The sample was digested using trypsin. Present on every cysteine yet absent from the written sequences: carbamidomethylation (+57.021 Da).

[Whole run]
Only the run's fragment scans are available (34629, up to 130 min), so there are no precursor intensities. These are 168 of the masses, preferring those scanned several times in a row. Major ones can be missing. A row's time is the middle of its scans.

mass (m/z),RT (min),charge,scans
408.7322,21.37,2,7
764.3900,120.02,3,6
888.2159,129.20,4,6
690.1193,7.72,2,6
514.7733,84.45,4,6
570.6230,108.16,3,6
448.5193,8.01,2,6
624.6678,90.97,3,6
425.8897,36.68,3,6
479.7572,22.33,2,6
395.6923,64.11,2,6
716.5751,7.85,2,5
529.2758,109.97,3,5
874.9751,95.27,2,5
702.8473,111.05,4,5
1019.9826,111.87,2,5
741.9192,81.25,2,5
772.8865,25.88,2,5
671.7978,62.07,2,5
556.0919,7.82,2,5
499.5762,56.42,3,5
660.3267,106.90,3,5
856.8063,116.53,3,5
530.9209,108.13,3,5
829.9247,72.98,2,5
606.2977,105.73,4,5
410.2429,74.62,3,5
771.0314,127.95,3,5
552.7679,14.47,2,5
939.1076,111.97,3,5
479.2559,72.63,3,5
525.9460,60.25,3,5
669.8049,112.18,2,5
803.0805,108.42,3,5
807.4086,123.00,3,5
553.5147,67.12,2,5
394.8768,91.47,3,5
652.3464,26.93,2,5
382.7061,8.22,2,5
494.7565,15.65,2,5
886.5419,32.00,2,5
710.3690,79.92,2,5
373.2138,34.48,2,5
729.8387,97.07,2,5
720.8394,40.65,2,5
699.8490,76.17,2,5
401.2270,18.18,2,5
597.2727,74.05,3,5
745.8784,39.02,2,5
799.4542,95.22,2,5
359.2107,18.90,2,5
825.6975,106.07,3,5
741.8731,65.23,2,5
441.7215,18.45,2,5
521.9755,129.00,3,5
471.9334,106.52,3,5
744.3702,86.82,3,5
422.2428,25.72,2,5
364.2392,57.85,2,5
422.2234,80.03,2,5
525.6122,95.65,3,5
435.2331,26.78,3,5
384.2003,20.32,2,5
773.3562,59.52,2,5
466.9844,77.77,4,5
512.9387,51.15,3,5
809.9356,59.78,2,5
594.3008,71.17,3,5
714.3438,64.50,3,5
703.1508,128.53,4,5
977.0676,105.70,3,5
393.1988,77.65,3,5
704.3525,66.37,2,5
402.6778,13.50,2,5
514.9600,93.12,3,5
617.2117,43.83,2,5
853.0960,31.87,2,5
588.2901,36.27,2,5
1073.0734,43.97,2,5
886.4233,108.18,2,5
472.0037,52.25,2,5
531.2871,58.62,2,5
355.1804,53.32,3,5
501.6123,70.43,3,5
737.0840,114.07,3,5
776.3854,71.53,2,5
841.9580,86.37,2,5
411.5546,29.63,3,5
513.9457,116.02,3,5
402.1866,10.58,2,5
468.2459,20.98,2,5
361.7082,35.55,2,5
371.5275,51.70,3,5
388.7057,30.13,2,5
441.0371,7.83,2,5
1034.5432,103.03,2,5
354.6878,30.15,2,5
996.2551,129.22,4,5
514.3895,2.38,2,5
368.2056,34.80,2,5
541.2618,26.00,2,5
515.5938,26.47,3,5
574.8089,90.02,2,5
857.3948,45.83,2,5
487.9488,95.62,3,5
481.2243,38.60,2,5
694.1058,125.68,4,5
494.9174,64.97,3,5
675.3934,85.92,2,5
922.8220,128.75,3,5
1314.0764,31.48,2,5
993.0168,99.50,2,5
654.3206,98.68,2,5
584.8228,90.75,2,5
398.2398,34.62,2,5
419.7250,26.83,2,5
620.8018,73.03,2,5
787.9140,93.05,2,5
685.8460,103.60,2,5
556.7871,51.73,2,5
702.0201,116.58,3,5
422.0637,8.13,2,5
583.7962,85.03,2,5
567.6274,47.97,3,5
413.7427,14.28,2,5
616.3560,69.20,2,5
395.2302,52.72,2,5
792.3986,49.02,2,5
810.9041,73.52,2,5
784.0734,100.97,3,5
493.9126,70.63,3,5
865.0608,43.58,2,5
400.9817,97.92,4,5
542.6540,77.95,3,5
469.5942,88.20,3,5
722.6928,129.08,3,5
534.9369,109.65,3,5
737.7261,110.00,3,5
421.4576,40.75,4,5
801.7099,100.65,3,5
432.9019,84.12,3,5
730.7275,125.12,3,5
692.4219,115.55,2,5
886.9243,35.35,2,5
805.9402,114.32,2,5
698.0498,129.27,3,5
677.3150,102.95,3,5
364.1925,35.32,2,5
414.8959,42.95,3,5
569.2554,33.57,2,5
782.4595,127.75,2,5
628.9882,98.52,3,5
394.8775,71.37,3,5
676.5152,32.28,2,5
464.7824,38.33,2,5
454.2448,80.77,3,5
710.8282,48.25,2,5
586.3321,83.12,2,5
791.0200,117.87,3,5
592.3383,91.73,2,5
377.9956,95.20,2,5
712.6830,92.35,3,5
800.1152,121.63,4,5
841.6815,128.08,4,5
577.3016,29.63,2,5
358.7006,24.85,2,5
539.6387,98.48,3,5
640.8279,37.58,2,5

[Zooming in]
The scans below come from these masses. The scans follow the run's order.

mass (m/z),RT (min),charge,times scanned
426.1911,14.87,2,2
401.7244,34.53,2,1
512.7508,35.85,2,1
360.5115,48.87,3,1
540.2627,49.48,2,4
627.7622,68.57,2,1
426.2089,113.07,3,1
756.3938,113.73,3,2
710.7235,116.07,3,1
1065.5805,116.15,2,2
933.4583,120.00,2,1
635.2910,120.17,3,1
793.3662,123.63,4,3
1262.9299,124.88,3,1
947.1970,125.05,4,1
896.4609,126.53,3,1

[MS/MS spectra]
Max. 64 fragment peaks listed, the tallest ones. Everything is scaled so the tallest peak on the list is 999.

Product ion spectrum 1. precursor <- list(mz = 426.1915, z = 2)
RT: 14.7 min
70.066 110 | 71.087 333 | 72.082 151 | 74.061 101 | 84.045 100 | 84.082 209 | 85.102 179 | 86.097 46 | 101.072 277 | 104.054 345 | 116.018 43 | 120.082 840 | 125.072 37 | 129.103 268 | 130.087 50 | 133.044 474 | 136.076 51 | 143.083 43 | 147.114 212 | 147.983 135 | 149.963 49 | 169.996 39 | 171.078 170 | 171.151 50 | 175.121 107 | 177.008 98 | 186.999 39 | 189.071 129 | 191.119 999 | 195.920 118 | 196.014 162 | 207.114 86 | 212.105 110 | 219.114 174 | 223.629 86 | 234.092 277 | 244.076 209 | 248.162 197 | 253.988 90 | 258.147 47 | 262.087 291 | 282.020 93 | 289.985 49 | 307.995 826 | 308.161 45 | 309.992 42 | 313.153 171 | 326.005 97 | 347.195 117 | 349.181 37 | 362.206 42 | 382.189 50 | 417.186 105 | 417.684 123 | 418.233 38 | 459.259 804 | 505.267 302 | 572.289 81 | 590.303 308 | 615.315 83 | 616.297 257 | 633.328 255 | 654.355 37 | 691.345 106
Identified fragments: 70.07 immonium P, 74.06 immonium T, 84.08 immonium K-NH3, 104.05 immonium M, 129.10 y1-H2O+, 130.09 y1-NH3+, 133.04 a1+, 147.11 y1+, 234.09 a2+, 244.08 b2-H2O+, 248.16 y2+, 262.09 b2+, 313.15 int(PNT), 362.21 y3+, 417.19 prec-H2O++, 417.68 prec-NH3++, 459.26 y4+, 572.29 y5-H2O+, 590.30 y5+, 691.35 y6+
Peptide call: CTMPNTK
Assignment confidence: confident
Probable co-eluting peptide: AFQSAAEK, 2+, precursor 426.22. Ions: 219.11 b2+, 347.20 y3+, 418.23 y4+, 505.27 y5+, 633.33 y6+

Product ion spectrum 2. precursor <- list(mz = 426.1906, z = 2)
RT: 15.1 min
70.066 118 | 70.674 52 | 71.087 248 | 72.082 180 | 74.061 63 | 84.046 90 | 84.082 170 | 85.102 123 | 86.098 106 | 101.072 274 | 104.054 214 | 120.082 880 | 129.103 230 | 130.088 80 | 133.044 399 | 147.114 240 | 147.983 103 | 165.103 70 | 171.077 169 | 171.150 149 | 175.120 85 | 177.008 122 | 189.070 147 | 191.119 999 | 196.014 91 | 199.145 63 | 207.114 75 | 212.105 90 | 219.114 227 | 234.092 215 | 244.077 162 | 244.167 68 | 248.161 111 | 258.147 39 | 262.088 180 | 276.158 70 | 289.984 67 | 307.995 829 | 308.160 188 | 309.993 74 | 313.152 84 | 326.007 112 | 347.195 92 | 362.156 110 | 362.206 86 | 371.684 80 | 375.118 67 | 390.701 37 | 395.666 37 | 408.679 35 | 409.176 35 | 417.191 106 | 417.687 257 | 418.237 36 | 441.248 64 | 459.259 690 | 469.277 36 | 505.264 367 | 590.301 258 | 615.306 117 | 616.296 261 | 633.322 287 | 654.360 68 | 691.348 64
Same precursor as scan 1 and at about the same time. Recurring here: that scan's b2+, y1+, y2+, y3+, y4+, y5+ and y6+.
Identified fragments: 70.07 immonium P, 74.06 immonium T, 84.08 immonium K-NH3, 104.05 immonium M, 129.10 y1-H2O+, 130.09 y1-NH3+, 133.04 a1+, 147.11 y1+, 234.09 a2+, 244.08 b2-H2O+, 248.16 y2+, 262.09 b2+, 313.15 int(PNT), 362.21 y3+, 375.12 b3-H2O+, 417.19 prec-H2O++, 441.25 y4-H2O+, 459.26 y4+, 590.30 y5+, 691.35 y6+
Peptide call: CTMPNTK
Assignment confidence: confident

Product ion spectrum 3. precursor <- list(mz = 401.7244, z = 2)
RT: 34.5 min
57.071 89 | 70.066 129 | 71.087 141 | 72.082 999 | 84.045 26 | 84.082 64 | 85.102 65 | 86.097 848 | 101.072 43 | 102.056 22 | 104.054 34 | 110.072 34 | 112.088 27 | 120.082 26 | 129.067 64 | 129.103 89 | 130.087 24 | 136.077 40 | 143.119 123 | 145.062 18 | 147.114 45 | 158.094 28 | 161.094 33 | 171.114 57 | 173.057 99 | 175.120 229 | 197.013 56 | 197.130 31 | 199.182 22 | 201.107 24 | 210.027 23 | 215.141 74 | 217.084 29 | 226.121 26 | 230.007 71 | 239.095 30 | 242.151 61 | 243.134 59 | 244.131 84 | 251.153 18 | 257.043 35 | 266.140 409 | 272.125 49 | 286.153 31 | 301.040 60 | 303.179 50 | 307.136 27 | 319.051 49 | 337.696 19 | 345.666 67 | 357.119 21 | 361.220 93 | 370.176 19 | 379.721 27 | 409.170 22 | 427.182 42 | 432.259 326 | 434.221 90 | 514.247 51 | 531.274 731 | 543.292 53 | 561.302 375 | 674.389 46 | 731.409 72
Identified fragments: 72.08 immonium V, 84.05 immonium E-H2O, 86.10 immonium L/I, 101.07 a2+, 102.06 immonium E, 112.09 immonium R-NH3, 129.07 b2+, 143.12 int(GL-CO), 158.09 y1-NH3+, 171.11 int(GL), 175.12 y1+, 215.14 int(LE-CO), 242.15 b3+, 243.13 int(LE), 337.70 y6++, 361.22 y3+, 432.26 y4+, 543.29 y5-H2O+, 561.30 y5+, 674.39 y6+, 731.41 y7+
Peptide call: AGLEASVR
Assignment confidence: confident

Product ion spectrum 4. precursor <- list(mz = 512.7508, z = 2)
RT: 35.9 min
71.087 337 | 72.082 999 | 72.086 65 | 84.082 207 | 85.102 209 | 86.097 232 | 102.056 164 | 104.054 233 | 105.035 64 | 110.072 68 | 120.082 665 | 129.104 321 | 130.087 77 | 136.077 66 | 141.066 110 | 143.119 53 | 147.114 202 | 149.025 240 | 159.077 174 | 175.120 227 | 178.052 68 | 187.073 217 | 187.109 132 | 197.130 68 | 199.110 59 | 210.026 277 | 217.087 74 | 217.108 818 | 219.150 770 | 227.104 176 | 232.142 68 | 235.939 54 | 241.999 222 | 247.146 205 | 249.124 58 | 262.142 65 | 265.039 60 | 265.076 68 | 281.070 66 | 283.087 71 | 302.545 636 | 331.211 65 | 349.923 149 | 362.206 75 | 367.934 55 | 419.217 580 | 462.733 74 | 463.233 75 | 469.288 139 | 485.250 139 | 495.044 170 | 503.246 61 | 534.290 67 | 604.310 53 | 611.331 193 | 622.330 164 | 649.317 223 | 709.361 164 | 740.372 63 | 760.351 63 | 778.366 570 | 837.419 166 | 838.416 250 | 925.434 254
Identified fragments: none
Peptide call: unknown

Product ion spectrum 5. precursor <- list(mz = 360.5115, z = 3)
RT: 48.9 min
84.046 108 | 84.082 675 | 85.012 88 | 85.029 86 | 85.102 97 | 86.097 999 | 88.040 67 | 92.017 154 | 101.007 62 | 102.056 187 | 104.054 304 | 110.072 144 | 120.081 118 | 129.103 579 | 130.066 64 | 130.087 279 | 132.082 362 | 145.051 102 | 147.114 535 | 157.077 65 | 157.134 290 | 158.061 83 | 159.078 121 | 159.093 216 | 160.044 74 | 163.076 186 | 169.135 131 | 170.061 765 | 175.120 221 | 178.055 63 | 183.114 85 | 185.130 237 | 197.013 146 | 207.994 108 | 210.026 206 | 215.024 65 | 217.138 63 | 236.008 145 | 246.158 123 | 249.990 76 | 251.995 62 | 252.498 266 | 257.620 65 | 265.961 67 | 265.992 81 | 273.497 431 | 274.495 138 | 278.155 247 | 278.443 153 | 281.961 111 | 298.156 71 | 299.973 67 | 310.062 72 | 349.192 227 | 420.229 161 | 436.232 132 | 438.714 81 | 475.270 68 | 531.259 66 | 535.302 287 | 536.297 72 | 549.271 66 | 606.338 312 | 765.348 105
Identified fragments: 84.05 immonium E-H2O, 84.08 immonium K-NH3, 88.04 immonium D, 102.06 immonium E, 104.05 immonium M, 129.10 y1-H2O+, 130.09 y1-NH3+, 147.11 y1+, 159.09 immonium W, 257.62 b4-NH3++, 278.16 y2+, 298.16 b2-NH3+, 349.19 y3+, 420.23 y4+, 438.71 y8-NH3++, 531.26 b4+, 549.27 y5+, 765.35 y7+
Peptide call: WKTDEAAMK
Assignment confidence: confident

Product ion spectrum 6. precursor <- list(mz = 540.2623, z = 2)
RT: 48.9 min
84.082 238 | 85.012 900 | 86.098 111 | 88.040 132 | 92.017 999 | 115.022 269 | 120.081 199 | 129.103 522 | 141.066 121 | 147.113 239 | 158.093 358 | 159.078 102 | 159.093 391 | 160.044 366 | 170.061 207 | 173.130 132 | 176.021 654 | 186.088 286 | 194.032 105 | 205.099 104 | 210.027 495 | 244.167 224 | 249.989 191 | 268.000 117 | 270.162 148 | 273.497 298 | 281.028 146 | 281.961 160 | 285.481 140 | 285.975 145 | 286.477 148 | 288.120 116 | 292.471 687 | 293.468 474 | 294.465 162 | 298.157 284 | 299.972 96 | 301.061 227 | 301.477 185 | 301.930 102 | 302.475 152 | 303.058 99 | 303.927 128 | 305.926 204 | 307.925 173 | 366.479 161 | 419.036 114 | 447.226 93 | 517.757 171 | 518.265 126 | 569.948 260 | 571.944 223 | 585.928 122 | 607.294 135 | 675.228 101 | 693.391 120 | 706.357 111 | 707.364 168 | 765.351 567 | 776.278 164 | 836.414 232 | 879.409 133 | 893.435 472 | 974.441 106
Identified fragments: 84.08 immonium K-NH3, 88.04 immonium D, 129.10 y1-H2O+, 147.11 y1+, 159.09 immonium W, 298.16 b2-NH3+, 447.23 y8++, 765.35 y7+, 893.44 y8+
Peptide call: WKTDEAAMK
Assignment confidence: probable

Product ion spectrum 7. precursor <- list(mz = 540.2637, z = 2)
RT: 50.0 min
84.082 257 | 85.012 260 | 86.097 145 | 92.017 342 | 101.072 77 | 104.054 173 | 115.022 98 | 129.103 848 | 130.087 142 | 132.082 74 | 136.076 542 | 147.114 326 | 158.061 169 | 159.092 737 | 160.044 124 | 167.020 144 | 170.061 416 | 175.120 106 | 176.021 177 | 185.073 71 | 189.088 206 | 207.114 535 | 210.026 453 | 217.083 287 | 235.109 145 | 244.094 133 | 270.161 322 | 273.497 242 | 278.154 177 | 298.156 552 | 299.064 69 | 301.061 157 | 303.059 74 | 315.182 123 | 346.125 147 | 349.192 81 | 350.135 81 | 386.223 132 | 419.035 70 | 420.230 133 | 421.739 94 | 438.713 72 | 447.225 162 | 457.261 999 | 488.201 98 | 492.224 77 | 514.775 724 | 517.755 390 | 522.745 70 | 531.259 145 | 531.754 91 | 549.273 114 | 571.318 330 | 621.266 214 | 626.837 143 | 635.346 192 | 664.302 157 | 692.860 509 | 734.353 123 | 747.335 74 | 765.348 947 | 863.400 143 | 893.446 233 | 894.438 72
The same neutral mass as scan 5, in a different charge state. Recurring here: that scan's b4+, y1+, y2+, y3+, y4+, y5+ and y7+.
Identified fragments: 84.08 immonium K-NH3, 104.05 immonium M, 129.10 y1-H2O+, 130.09 y1-NH3+, 147.11 y1+, 159.09 immonium W, 278.15 y2+, 298.16 b2-NH3+, 315.18 b2+, 346.13 int(TDE), 349.19 y3+, 420.23 y4+, 438.71 y8-NH3++, 447.23 y8++, 531.26 b4+, 531.75 prec-NH3++, 549.27 y5+, 664.30 y6+, 747.34 y7-H2O+, 765.35 y7+, 893.45 y8+
Peptide call: WKTDEAAMK
Assignment confidence: confident

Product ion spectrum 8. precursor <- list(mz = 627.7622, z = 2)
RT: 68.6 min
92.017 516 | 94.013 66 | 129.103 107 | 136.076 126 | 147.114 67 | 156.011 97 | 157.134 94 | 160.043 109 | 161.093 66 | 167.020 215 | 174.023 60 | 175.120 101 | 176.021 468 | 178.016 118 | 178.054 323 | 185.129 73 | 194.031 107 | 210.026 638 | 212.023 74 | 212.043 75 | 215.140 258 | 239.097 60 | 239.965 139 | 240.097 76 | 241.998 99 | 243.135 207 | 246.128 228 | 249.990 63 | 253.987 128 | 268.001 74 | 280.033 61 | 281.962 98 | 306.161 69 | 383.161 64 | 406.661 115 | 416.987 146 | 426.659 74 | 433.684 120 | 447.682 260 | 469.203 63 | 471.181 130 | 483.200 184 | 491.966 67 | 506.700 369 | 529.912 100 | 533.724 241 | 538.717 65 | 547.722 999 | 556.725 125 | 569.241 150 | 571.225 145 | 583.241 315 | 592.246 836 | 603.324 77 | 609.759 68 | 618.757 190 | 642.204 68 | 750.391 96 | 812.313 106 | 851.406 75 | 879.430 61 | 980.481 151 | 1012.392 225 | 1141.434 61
Identified fragments: 161.09 y2+, 215.14 a2+, 243.14 b2+, 618.76 prec-H2O++, 642.20 y6+, 812.31 y8+, 1012.39 y10+, 1141.43 y11+
Peptide call: LEAEAVNEAEAA plus a calcium ion in place of two protons (+37.947 Da), site not determined
Assignment confidence: possible

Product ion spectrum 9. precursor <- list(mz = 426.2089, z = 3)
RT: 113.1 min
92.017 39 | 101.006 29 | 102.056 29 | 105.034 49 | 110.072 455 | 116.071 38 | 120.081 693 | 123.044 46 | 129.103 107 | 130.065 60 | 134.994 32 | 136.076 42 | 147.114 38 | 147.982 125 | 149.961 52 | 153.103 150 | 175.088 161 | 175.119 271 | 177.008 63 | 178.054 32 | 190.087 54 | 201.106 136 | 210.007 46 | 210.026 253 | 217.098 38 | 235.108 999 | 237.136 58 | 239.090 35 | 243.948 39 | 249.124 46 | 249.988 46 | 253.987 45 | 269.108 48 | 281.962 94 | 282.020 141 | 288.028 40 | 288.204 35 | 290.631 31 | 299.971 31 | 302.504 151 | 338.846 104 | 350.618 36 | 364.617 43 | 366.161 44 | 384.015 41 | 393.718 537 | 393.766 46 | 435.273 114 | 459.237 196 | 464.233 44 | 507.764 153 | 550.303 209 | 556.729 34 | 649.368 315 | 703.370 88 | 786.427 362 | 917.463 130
Identified fragments: 110.07 immonium H, 120.08 immonium F, 175.12 y1+, 235.11 a2+, 237.14 int(HV), 269.11 int(MH), 288.20 y2+, 338.85 y8+++, 366.16 int(PMH), 393.72 y6++, 435.27 y3+, 459.24 y7++, 507.76 y8++, 550.30 y4+, 649.37 y5+, 786.43 y6+, 917.46 y7+
Peptide call: DFPMHVDFLR
Assignment confidence: confident

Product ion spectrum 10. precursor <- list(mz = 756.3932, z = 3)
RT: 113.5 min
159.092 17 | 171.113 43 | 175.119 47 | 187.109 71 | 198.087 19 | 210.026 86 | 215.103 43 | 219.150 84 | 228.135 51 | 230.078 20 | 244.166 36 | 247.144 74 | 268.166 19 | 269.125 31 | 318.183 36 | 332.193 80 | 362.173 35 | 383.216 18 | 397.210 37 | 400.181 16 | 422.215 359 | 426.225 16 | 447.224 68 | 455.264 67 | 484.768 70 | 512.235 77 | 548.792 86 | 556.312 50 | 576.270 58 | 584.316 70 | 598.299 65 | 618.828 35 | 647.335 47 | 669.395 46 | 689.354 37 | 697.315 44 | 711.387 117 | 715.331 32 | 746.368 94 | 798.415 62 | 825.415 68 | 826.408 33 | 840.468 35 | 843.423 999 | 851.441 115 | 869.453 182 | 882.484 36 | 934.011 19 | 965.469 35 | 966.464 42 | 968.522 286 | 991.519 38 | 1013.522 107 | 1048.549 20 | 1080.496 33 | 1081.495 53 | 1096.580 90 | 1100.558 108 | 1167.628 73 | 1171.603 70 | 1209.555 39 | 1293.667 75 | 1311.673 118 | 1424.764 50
Identified fragments: 171.11 int(AV), 187.11 a2+, 215.10 b2+, 219.15 int(VF-CO), 228.14 int(VQ), 247.14 int(VF), 268.17 int(GLP), 332.19 y3+, 362.17 b3+, 397.21 int(PGLE), 422.22 y8++, 426.23 b8-H2O++, 447.22 y4+, 484.77 b9++, 512.24 int(PGLED), 548.79 b10++, 576.27 y5+, 584.32 b11++, 598.30 b5+, 618.83 b12-H2O++, 647.34 b13-H2O++, 689.35 y6+, 711.39 b6+, 746.37 y7+, 798.42 b7+, 825.42 y8-H2O+, 826.41 y8-NH3+, 843.42 y8+, 851.44 b8-H2O+, 869.45 b8+, 968.52 b9+, 1013.52 y10+, 1096.58 b10+, 1100.56 y11+, 1167.63 b11+, 1171.60 y12+, 1293.67 b13-H2O+, 1311.67 b13+, 1424.76 b14+
Peptide call: DVFVHISAVQASGLPGLEDGQK
Assignment confidence: confident

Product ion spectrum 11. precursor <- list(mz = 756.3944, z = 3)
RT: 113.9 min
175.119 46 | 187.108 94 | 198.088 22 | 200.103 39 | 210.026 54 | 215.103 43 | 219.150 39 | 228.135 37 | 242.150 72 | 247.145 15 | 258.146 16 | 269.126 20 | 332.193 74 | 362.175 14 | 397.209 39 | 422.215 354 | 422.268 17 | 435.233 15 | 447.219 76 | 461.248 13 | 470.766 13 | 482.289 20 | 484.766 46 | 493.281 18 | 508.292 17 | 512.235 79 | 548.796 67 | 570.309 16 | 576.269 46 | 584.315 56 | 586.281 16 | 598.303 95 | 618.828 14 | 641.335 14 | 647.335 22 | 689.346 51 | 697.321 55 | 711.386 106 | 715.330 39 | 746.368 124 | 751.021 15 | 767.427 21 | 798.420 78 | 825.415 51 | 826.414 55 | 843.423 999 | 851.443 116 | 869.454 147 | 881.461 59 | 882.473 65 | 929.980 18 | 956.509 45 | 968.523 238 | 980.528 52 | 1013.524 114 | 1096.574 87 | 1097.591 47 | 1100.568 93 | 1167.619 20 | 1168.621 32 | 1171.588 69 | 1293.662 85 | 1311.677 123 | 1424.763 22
The same precursor as scan 10 and at about the same time. Recurring here: scan 10's y5+, y6+, y7+, y8+, y8++, y10+, y11+ and y12+.
Identified fragments: 187.11 a2+, 200.10 int(QA), 215.10 b2+, 219.15 int(VF-CO), 228.14 int(VQ), 247.15 int(VF), 258.15 y2-NH3+, 332.19 y3+, 362.18 b3+, 397.21 int(PGLE), 422.22 y8++, 435.23 b8++, 447.22 y4+, 461.25 b4+, 484.77 b9++, 512.24 int(PGLED), 548.80 b10++, 570.31 a5+, 576.27 y5+, 584.32 b11++, 598.30 b5+, 618.83 b12-H2O++, 641.34 y13-H2O++, 647.34 b13-H2O++, 689.35 y6+, 711.39 b6+, 746.37 y7+, 798.42 b7+, 825.42 y8-H2O+, 843.42 y8+, 851.44 b8-H2O+, 869.45 b8+, 956.51 y9+, 968.52 b9+, 1013.52 y10+, 1096.57 b10+, 1100.57 y11+, 1167.62 b11+, 1171.59 y12+, 1293.66 b13-H2O+, 1311.68 b13+, 1424.76 b14+
Peptide call: DVFVHISAVQASGLPGLEDGQK
Assignment confidence: confident

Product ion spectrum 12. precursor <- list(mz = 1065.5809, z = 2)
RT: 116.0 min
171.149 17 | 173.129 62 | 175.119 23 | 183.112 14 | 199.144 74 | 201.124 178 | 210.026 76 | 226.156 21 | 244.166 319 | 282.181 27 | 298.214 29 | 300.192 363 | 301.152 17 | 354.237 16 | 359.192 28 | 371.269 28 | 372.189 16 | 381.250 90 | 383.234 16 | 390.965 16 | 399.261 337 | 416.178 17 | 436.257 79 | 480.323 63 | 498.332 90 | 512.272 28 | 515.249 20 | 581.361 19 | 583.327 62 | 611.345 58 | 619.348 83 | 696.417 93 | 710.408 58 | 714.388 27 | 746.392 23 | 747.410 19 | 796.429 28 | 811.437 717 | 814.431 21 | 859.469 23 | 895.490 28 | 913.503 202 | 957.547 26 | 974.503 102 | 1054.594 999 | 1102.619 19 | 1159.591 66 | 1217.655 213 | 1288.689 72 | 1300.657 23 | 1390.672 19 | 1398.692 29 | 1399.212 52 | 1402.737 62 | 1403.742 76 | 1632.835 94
Identified fragments: 171.15 int(VV-CO), 173.13 a2+, 183.11 b2-H2O+, 199.14 int(VV), 201.12 b2+, 226.16 y2-H2O+, 244.17 y2+, 282.18 b3-H2O+, 298.21 int(VVV), 300.19 b3+, 359.19 y3+, 371.27 a4+, 381.25 b4-H2O+, 399.26 b4+, 416.18 int(TENA), 436.26 int(PPLQ), 480.32 b5-H2O+, 498.33 b5+, 581.36 b6-H2O+, 583.33 int(PPLQF), 619.35 y5+, 710.41 b7-H2O+, 714.39 int(PLQFID), 747.41 y6+, 895.49 b9-H2O+, 913.50 b9+, 957.55 y8+, 1054.59 y9+, 1217.66 y10+, 1288.69 y11+, 1402.74 y12+, 1403.74 y12+ isotope, 1632.84 y14+
Peptide call: TVVVVTENAYPPLQFIDPK
Assignment confidence: confident

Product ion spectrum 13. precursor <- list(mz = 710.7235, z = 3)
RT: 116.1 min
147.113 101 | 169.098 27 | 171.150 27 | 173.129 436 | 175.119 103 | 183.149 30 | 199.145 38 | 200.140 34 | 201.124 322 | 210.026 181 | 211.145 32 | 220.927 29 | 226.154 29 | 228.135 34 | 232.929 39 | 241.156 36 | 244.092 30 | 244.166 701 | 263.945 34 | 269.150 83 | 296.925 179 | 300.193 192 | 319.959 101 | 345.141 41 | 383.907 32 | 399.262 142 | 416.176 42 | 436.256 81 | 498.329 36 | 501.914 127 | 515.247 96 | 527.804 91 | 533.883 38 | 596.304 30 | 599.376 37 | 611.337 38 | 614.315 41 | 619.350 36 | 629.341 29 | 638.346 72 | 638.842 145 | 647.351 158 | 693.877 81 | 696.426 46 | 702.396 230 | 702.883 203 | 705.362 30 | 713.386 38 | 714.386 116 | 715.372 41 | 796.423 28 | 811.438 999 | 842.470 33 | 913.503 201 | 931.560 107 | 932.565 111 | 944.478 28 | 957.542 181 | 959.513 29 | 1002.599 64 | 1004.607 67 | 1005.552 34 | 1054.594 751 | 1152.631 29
Same neutral mass as scan 12, in a different charge state and at about the same time. The peaks in common include that scan's b3+, b4+, b5+, b9+, y2+, y5+, y8+ and y9+.
Identified fragments: 147.11 y1+, 171.15 int(VV-CO), 173.13 a2+, 183.15 int(PL-CO), 199.15 int(VV), 201.12 b2+, 211.15 int(PL), 226.15 y2-H2O+, 244.09 int(EN), 244.17 y2+, 300.19 b3+, 345.14 int(TEN), 399.26 b4+, 416.18 int(TENA), 436.26 int(PPLQ), 498.33 b5+, 527.80 y9++, 599.38 b6+, 619.35 y5+, 714.39 int(PLQFID), 842.47 b8+, 913.50 b9+, 957.54 y8+, 1054.59 y9+
Peptide call: TVVVVTENAYPPLQFIDPK
Assignment confidence: confident

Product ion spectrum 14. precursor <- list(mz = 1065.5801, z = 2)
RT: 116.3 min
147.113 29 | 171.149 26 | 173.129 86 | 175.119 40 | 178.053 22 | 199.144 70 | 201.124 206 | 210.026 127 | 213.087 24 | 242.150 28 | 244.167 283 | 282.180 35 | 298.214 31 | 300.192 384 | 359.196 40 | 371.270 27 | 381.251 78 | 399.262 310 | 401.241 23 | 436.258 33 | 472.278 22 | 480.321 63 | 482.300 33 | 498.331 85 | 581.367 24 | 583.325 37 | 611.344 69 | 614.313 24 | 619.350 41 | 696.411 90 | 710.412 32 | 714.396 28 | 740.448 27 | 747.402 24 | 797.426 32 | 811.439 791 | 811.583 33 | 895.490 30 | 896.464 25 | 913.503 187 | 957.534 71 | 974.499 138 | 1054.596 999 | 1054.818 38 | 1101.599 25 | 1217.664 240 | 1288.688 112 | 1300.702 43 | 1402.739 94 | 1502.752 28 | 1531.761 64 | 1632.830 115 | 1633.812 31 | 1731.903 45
Same precursor as scan 12 and at about the same time. Shared peaks include scan 12's y5+, y6+, y8+, y9+, y10+, y11+, y12+ and y14+.
Identified fragments: 147.11 y1+, 171.15 int(VV-CO), 173.13 a2+, 199.14 int(VV), 201.12 b2+, 213.09 int(DP), 242.15 int(LQ), 244.17 y2+, 282.18 b3-H2O+, 298.21 int(VVV), 300.19 b3+, 359.20 y3+, 381.25 b4-H2O+, 399.26 b4+, 436.26 int(PPLQ), 472.28 y4+, 480.32 b5-H2O+, 498.33 b5+, 581.37 b6-H2O+, 583.33 int(PPLQF), 619.35 y5+, 696.41 int(PPLQFI), 710.41 b7-H2O+, 747.40 y6+, 895.49 b9-H2O+, 896.46 b9-NH3+, 913.50 b9+, 957.53 y8+, 1054.60 y9+, 1217.66 y10+, 1288.69 y11+, 1402.74 y12+, 1632.83 y14+, 1731.90 y15+
Peptide call: TVVVVTENAYPPLQFIDPK
Assignment confidence: confident

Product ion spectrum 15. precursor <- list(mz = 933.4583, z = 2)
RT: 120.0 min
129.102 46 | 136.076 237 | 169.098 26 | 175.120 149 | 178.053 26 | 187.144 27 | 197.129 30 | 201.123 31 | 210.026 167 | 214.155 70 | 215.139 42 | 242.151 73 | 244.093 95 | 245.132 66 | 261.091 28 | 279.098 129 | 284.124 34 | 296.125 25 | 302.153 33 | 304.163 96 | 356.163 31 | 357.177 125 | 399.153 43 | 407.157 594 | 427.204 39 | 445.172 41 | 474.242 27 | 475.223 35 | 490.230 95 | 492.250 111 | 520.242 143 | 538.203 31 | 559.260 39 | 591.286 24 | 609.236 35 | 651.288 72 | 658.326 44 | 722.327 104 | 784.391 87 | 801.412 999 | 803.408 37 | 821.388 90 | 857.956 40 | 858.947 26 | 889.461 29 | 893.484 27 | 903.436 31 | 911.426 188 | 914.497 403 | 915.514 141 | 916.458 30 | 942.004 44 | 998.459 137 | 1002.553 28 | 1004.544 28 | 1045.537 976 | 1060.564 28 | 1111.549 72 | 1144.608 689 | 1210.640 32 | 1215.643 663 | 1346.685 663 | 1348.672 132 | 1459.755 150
Identified fragments: 136.08 immonium Y, 175.12 y1+, 187.14 int(TL-CO), 197.13 int(TL-H2O), 214.16 int(QI-CO), 215.14 int(TL), 242.15 int(QI), 244.09 int(DQ), 245.13 int(IM), 261.09 b2-H2O+, 279.10 b2+, 302.15 int(MAV), 304.16 y2+, 357.18 int(DQI), 407.16 b3+, 490.23 y4+, 492.25 a4+, 520.24 b4+, 651.29 b5+, 722.33 b6+, 784.39 y7-NH3+, 801.41 y7+, 821.39 b7+, 914.50 y8+, 1045.54 y9+, 1144.61 y10+, 1215.64 y11+, 1346.69 y12+
Peptide call: YDQIMAVMLPTLGEER
Assignment confidence: confident

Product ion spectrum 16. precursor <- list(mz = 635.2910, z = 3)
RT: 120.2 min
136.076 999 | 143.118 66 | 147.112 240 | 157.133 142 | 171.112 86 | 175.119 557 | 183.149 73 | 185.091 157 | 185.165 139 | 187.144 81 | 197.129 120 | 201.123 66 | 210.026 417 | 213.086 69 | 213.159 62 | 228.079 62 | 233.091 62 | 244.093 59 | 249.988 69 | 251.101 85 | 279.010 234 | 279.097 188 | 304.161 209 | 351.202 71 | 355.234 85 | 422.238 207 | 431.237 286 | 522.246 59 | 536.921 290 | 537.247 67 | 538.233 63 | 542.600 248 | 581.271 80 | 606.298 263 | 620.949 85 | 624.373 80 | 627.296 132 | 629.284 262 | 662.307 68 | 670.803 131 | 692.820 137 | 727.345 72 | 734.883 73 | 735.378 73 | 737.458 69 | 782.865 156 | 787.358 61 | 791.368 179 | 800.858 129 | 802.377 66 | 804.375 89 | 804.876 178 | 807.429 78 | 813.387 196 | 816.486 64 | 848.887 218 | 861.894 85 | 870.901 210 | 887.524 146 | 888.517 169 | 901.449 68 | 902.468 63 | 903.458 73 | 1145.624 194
Identified fragments: none
Peptide call: not identified

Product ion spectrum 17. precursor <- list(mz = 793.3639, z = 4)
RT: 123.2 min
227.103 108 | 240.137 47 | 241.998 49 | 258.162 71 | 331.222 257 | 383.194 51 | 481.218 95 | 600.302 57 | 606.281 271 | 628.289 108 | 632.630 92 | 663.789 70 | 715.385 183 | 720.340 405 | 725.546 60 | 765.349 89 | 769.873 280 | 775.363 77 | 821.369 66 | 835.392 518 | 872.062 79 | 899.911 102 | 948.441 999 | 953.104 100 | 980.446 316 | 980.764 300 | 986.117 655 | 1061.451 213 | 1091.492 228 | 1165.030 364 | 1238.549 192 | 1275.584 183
Identified fragments: 227.10 int(PE), 331.22 y2+, 606.28 y9++, 632.63 y15+++, 663.79 y10++, 720.34 y11++, 769.87 y12++, 835.39 y13++, 899.91 y14++, 948.44 y15++, 980.45 b18++, 986.12 y25+++, 1091.49 y18++, 1165.03 y19++, 1238.55 y20++, 1275.58 b12+
Peptide call: TLTGANHFFGNDPEMVIDECAEYLDRR
Assignment confidence: probable

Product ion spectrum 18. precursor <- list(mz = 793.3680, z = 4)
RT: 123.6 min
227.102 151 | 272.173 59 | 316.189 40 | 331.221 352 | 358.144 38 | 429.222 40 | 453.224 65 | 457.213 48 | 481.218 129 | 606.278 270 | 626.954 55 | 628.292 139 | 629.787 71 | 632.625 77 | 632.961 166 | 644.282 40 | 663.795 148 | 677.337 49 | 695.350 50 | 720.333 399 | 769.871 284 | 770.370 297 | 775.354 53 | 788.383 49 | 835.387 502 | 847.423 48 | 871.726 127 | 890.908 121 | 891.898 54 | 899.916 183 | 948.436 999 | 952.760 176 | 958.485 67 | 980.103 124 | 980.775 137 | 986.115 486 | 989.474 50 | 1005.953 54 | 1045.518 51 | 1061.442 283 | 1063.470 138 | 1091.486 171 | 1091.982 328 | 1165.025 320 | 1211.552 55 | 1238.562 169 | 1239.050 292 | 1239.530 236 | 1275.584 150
Same precursor as scan 17 and at about the same time. Recurring here: that scan's y13++, y14++, y15++, y15+++, y18++, y19++, y20++ and y25+++.
Identified fragments: 227.10 int(PE), 316.19 b3+, 331.22 y2+, 358.14 int(PEM), 429.22 y3-NH3+, 453.22 y7-NH3++, 457.21 int(PEMV), 606.28 y9++, 629.79 b12-NH3++, 632.63 y15+++, 632.96 y15+++ isotope, 663.80 y10++, 677.34 b7-H2O+, 695.35 b7+, 720.33 y11++, 769.87 y12++, 770.37 y12++ isotope, 835.39 y13++, 871.73 y21+++, 890.91 y14-H2O++, 899.92 y14++, 948.44 y15++, 986.12 y25+++, 989.47 b9+, 1005.95 y16++, 1091.49 y18++, 1091.98 y18++ isotope, 1165.03 y19++, 1211.55 y9+, 1238.56 y20++, 1275.58 b12+
Peptide call: TLTGANHFFGNDPEMVIDECAEYLDRR
Assignment confidence: probable

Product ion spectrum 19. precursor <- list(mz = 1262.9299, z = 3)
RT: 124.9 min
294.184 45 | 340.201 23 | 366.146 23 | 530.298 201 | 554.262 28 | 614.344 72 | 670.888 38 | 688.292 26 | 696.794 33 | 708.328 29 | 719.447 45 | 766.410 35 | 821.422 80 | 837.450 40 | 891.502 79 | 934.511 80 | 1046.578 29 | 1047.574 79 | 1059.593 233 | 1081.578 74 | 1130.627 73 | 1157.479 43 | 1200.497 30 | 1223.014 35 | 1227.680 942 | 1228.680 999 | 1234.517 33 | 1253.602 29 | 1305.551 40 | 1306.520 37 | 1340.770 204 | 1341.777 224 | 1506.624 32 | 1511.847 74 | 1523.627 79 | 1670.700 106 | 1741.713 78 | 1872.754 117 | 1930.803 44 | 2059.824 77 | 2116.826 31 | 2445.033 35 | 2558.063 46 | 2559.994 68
Identified fragments: 294.18 y2+, 530.30 y10++, 614.34 y12++, 670.89 y13++, 688.29 b14-NH3++, 696.79 b14++, 719.45 y6+, 891.50 y8+, 1059.59 y10+, 1130.63 y11+, 1157.48 b24-NH3++, 1227.68 y12+, 1228.68 y12+ isotope, 1234.52 b12+, 1305.55 b13+, 1340.77 y13+, 1341.78 y13+ isotope, 1523.63 b15+, 1670.70 b16+, 1741.71 b17+, 1872.75 b18+
Peptide call: EADDADFGREGAASMFAMGEGGTGIIPAPAGDAQILFK isolated at M+3
Assignment confidence: probable

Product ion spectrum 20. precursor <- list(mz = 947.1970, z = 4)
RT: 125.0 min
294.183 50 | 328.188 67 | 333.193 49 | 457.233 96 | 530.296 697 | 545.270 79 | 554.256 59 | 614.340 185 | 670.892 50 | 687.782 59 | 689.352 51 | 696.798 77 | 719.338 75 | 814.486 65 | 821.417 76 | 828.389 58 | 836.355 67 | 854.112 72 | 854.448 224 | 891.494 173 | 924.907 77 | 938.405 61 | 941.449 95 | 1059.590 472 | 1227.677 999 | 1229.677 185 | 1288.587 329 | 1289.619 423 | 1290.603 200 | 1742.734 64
Identified fragments: 294.18 y2+, 530.30 y10++, 614.34 y12++, 670.89 y13++, 687.78 b14-H2O++, 696.80 b14++, 891.49 y8+, 1059.59 y10+, 1227.68 y12+
Peptide call: EADDADFGREGAASMFAMGEGGTGIIPAPAGDAQILFK isolated at M+2
Assignment confidence: possible

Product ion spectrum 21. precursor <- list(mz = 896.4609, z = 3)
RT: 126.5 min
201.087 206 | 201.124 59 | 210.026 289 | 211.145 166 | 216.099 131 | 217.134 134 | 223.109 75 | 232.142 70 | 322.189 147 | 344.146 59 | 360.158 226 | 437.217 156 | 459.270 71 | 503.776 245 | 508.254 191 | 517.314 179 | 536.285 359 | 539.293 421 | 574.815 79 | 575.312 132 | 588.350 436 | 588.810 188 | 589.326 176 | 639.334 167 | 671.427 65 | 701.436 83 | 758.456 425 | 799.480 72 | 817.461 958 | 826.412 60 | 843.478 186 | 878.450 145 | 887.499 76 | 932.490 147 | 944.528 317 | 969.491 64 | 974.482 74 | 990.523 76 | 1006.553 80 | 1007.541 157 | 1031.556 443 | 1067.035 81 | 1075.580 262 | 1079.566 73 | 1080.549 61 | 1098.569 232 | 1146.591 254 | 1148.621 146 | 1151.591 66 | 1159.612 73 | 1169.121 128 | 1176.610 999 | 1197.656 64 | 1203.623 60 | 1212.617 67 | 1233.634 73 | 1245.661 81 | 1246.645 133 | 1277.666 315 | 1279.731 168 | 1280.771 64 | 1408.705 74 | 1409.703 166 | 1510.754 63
Identified fragments: 201.09 b2+, 211.15 int(PL), 322.19 y2+, 360.16 int(PFD), 437.22 b4+, 503.78 b9++, 508.25 y4+, 536.29 b5+, 539.29 b10++, 574.82 b11++, 575.31 b11++ isotope, 588.81 y10++, 639.33 b12++, 817.46 y7+, 843.48 b8+, 932.49 y8+, 969.49 y17-H2O++, 974.48 b18-H2O++, 1006.55 b9+, 1067.04 y19-NH3++, 1079.57 y9+, 1080.55 b20-H2O++, 1148.62 b11+, 1176.61 y10+, 1277.67 b12+, 1408.71 b13+, 1409.70 b13+ isotope
Peptide call: EAVHVPPLYAAEMTPFDPLVGEFR isolated at M+2
Assignment confidence: probable

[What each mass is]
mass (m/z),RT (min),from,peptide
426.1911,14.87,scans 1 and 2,CTMPNTK
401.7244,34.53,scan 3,AGLEASVR
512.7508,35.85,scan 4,unknown
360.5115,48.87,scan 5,WKTDEAAMK
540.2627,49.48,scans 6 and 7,WKTDEAAMK
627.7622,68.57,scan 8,"LEAEAVNEAEAA, carrying a calcium ion in place of two protons (+37.947 Da) at an undetermined site (only a guess)"
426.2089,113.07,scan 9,DFPMHVDFLR
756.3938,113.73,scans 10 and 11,DVFVHISAVQASGLPGLEDGQK
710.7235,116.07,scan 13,TVVVVTENAYPPLQFIDPK
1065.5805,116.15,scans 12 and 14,TVVVVTENAYPPLQFIDPK
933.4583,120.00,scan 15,YDQIMAVMLPTLGEER
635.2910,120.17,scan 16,unknown
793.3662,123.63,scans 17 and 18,TLTGANHFFGNDPEMVIDECAEYLDRR
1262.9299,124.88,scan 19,EADDADFGREGAASMFAMGEGGTGIIPAPAGDAQILFK isolated at M+3
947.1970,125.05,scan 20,EADDADFGREGAASMFAMGEGGTGIIPAPAGDAQILFK isolated at M+2 (uncertain)
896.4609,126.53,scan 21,EAVHVPPLYAAEMTPFDPLVGEFR isolated at M+2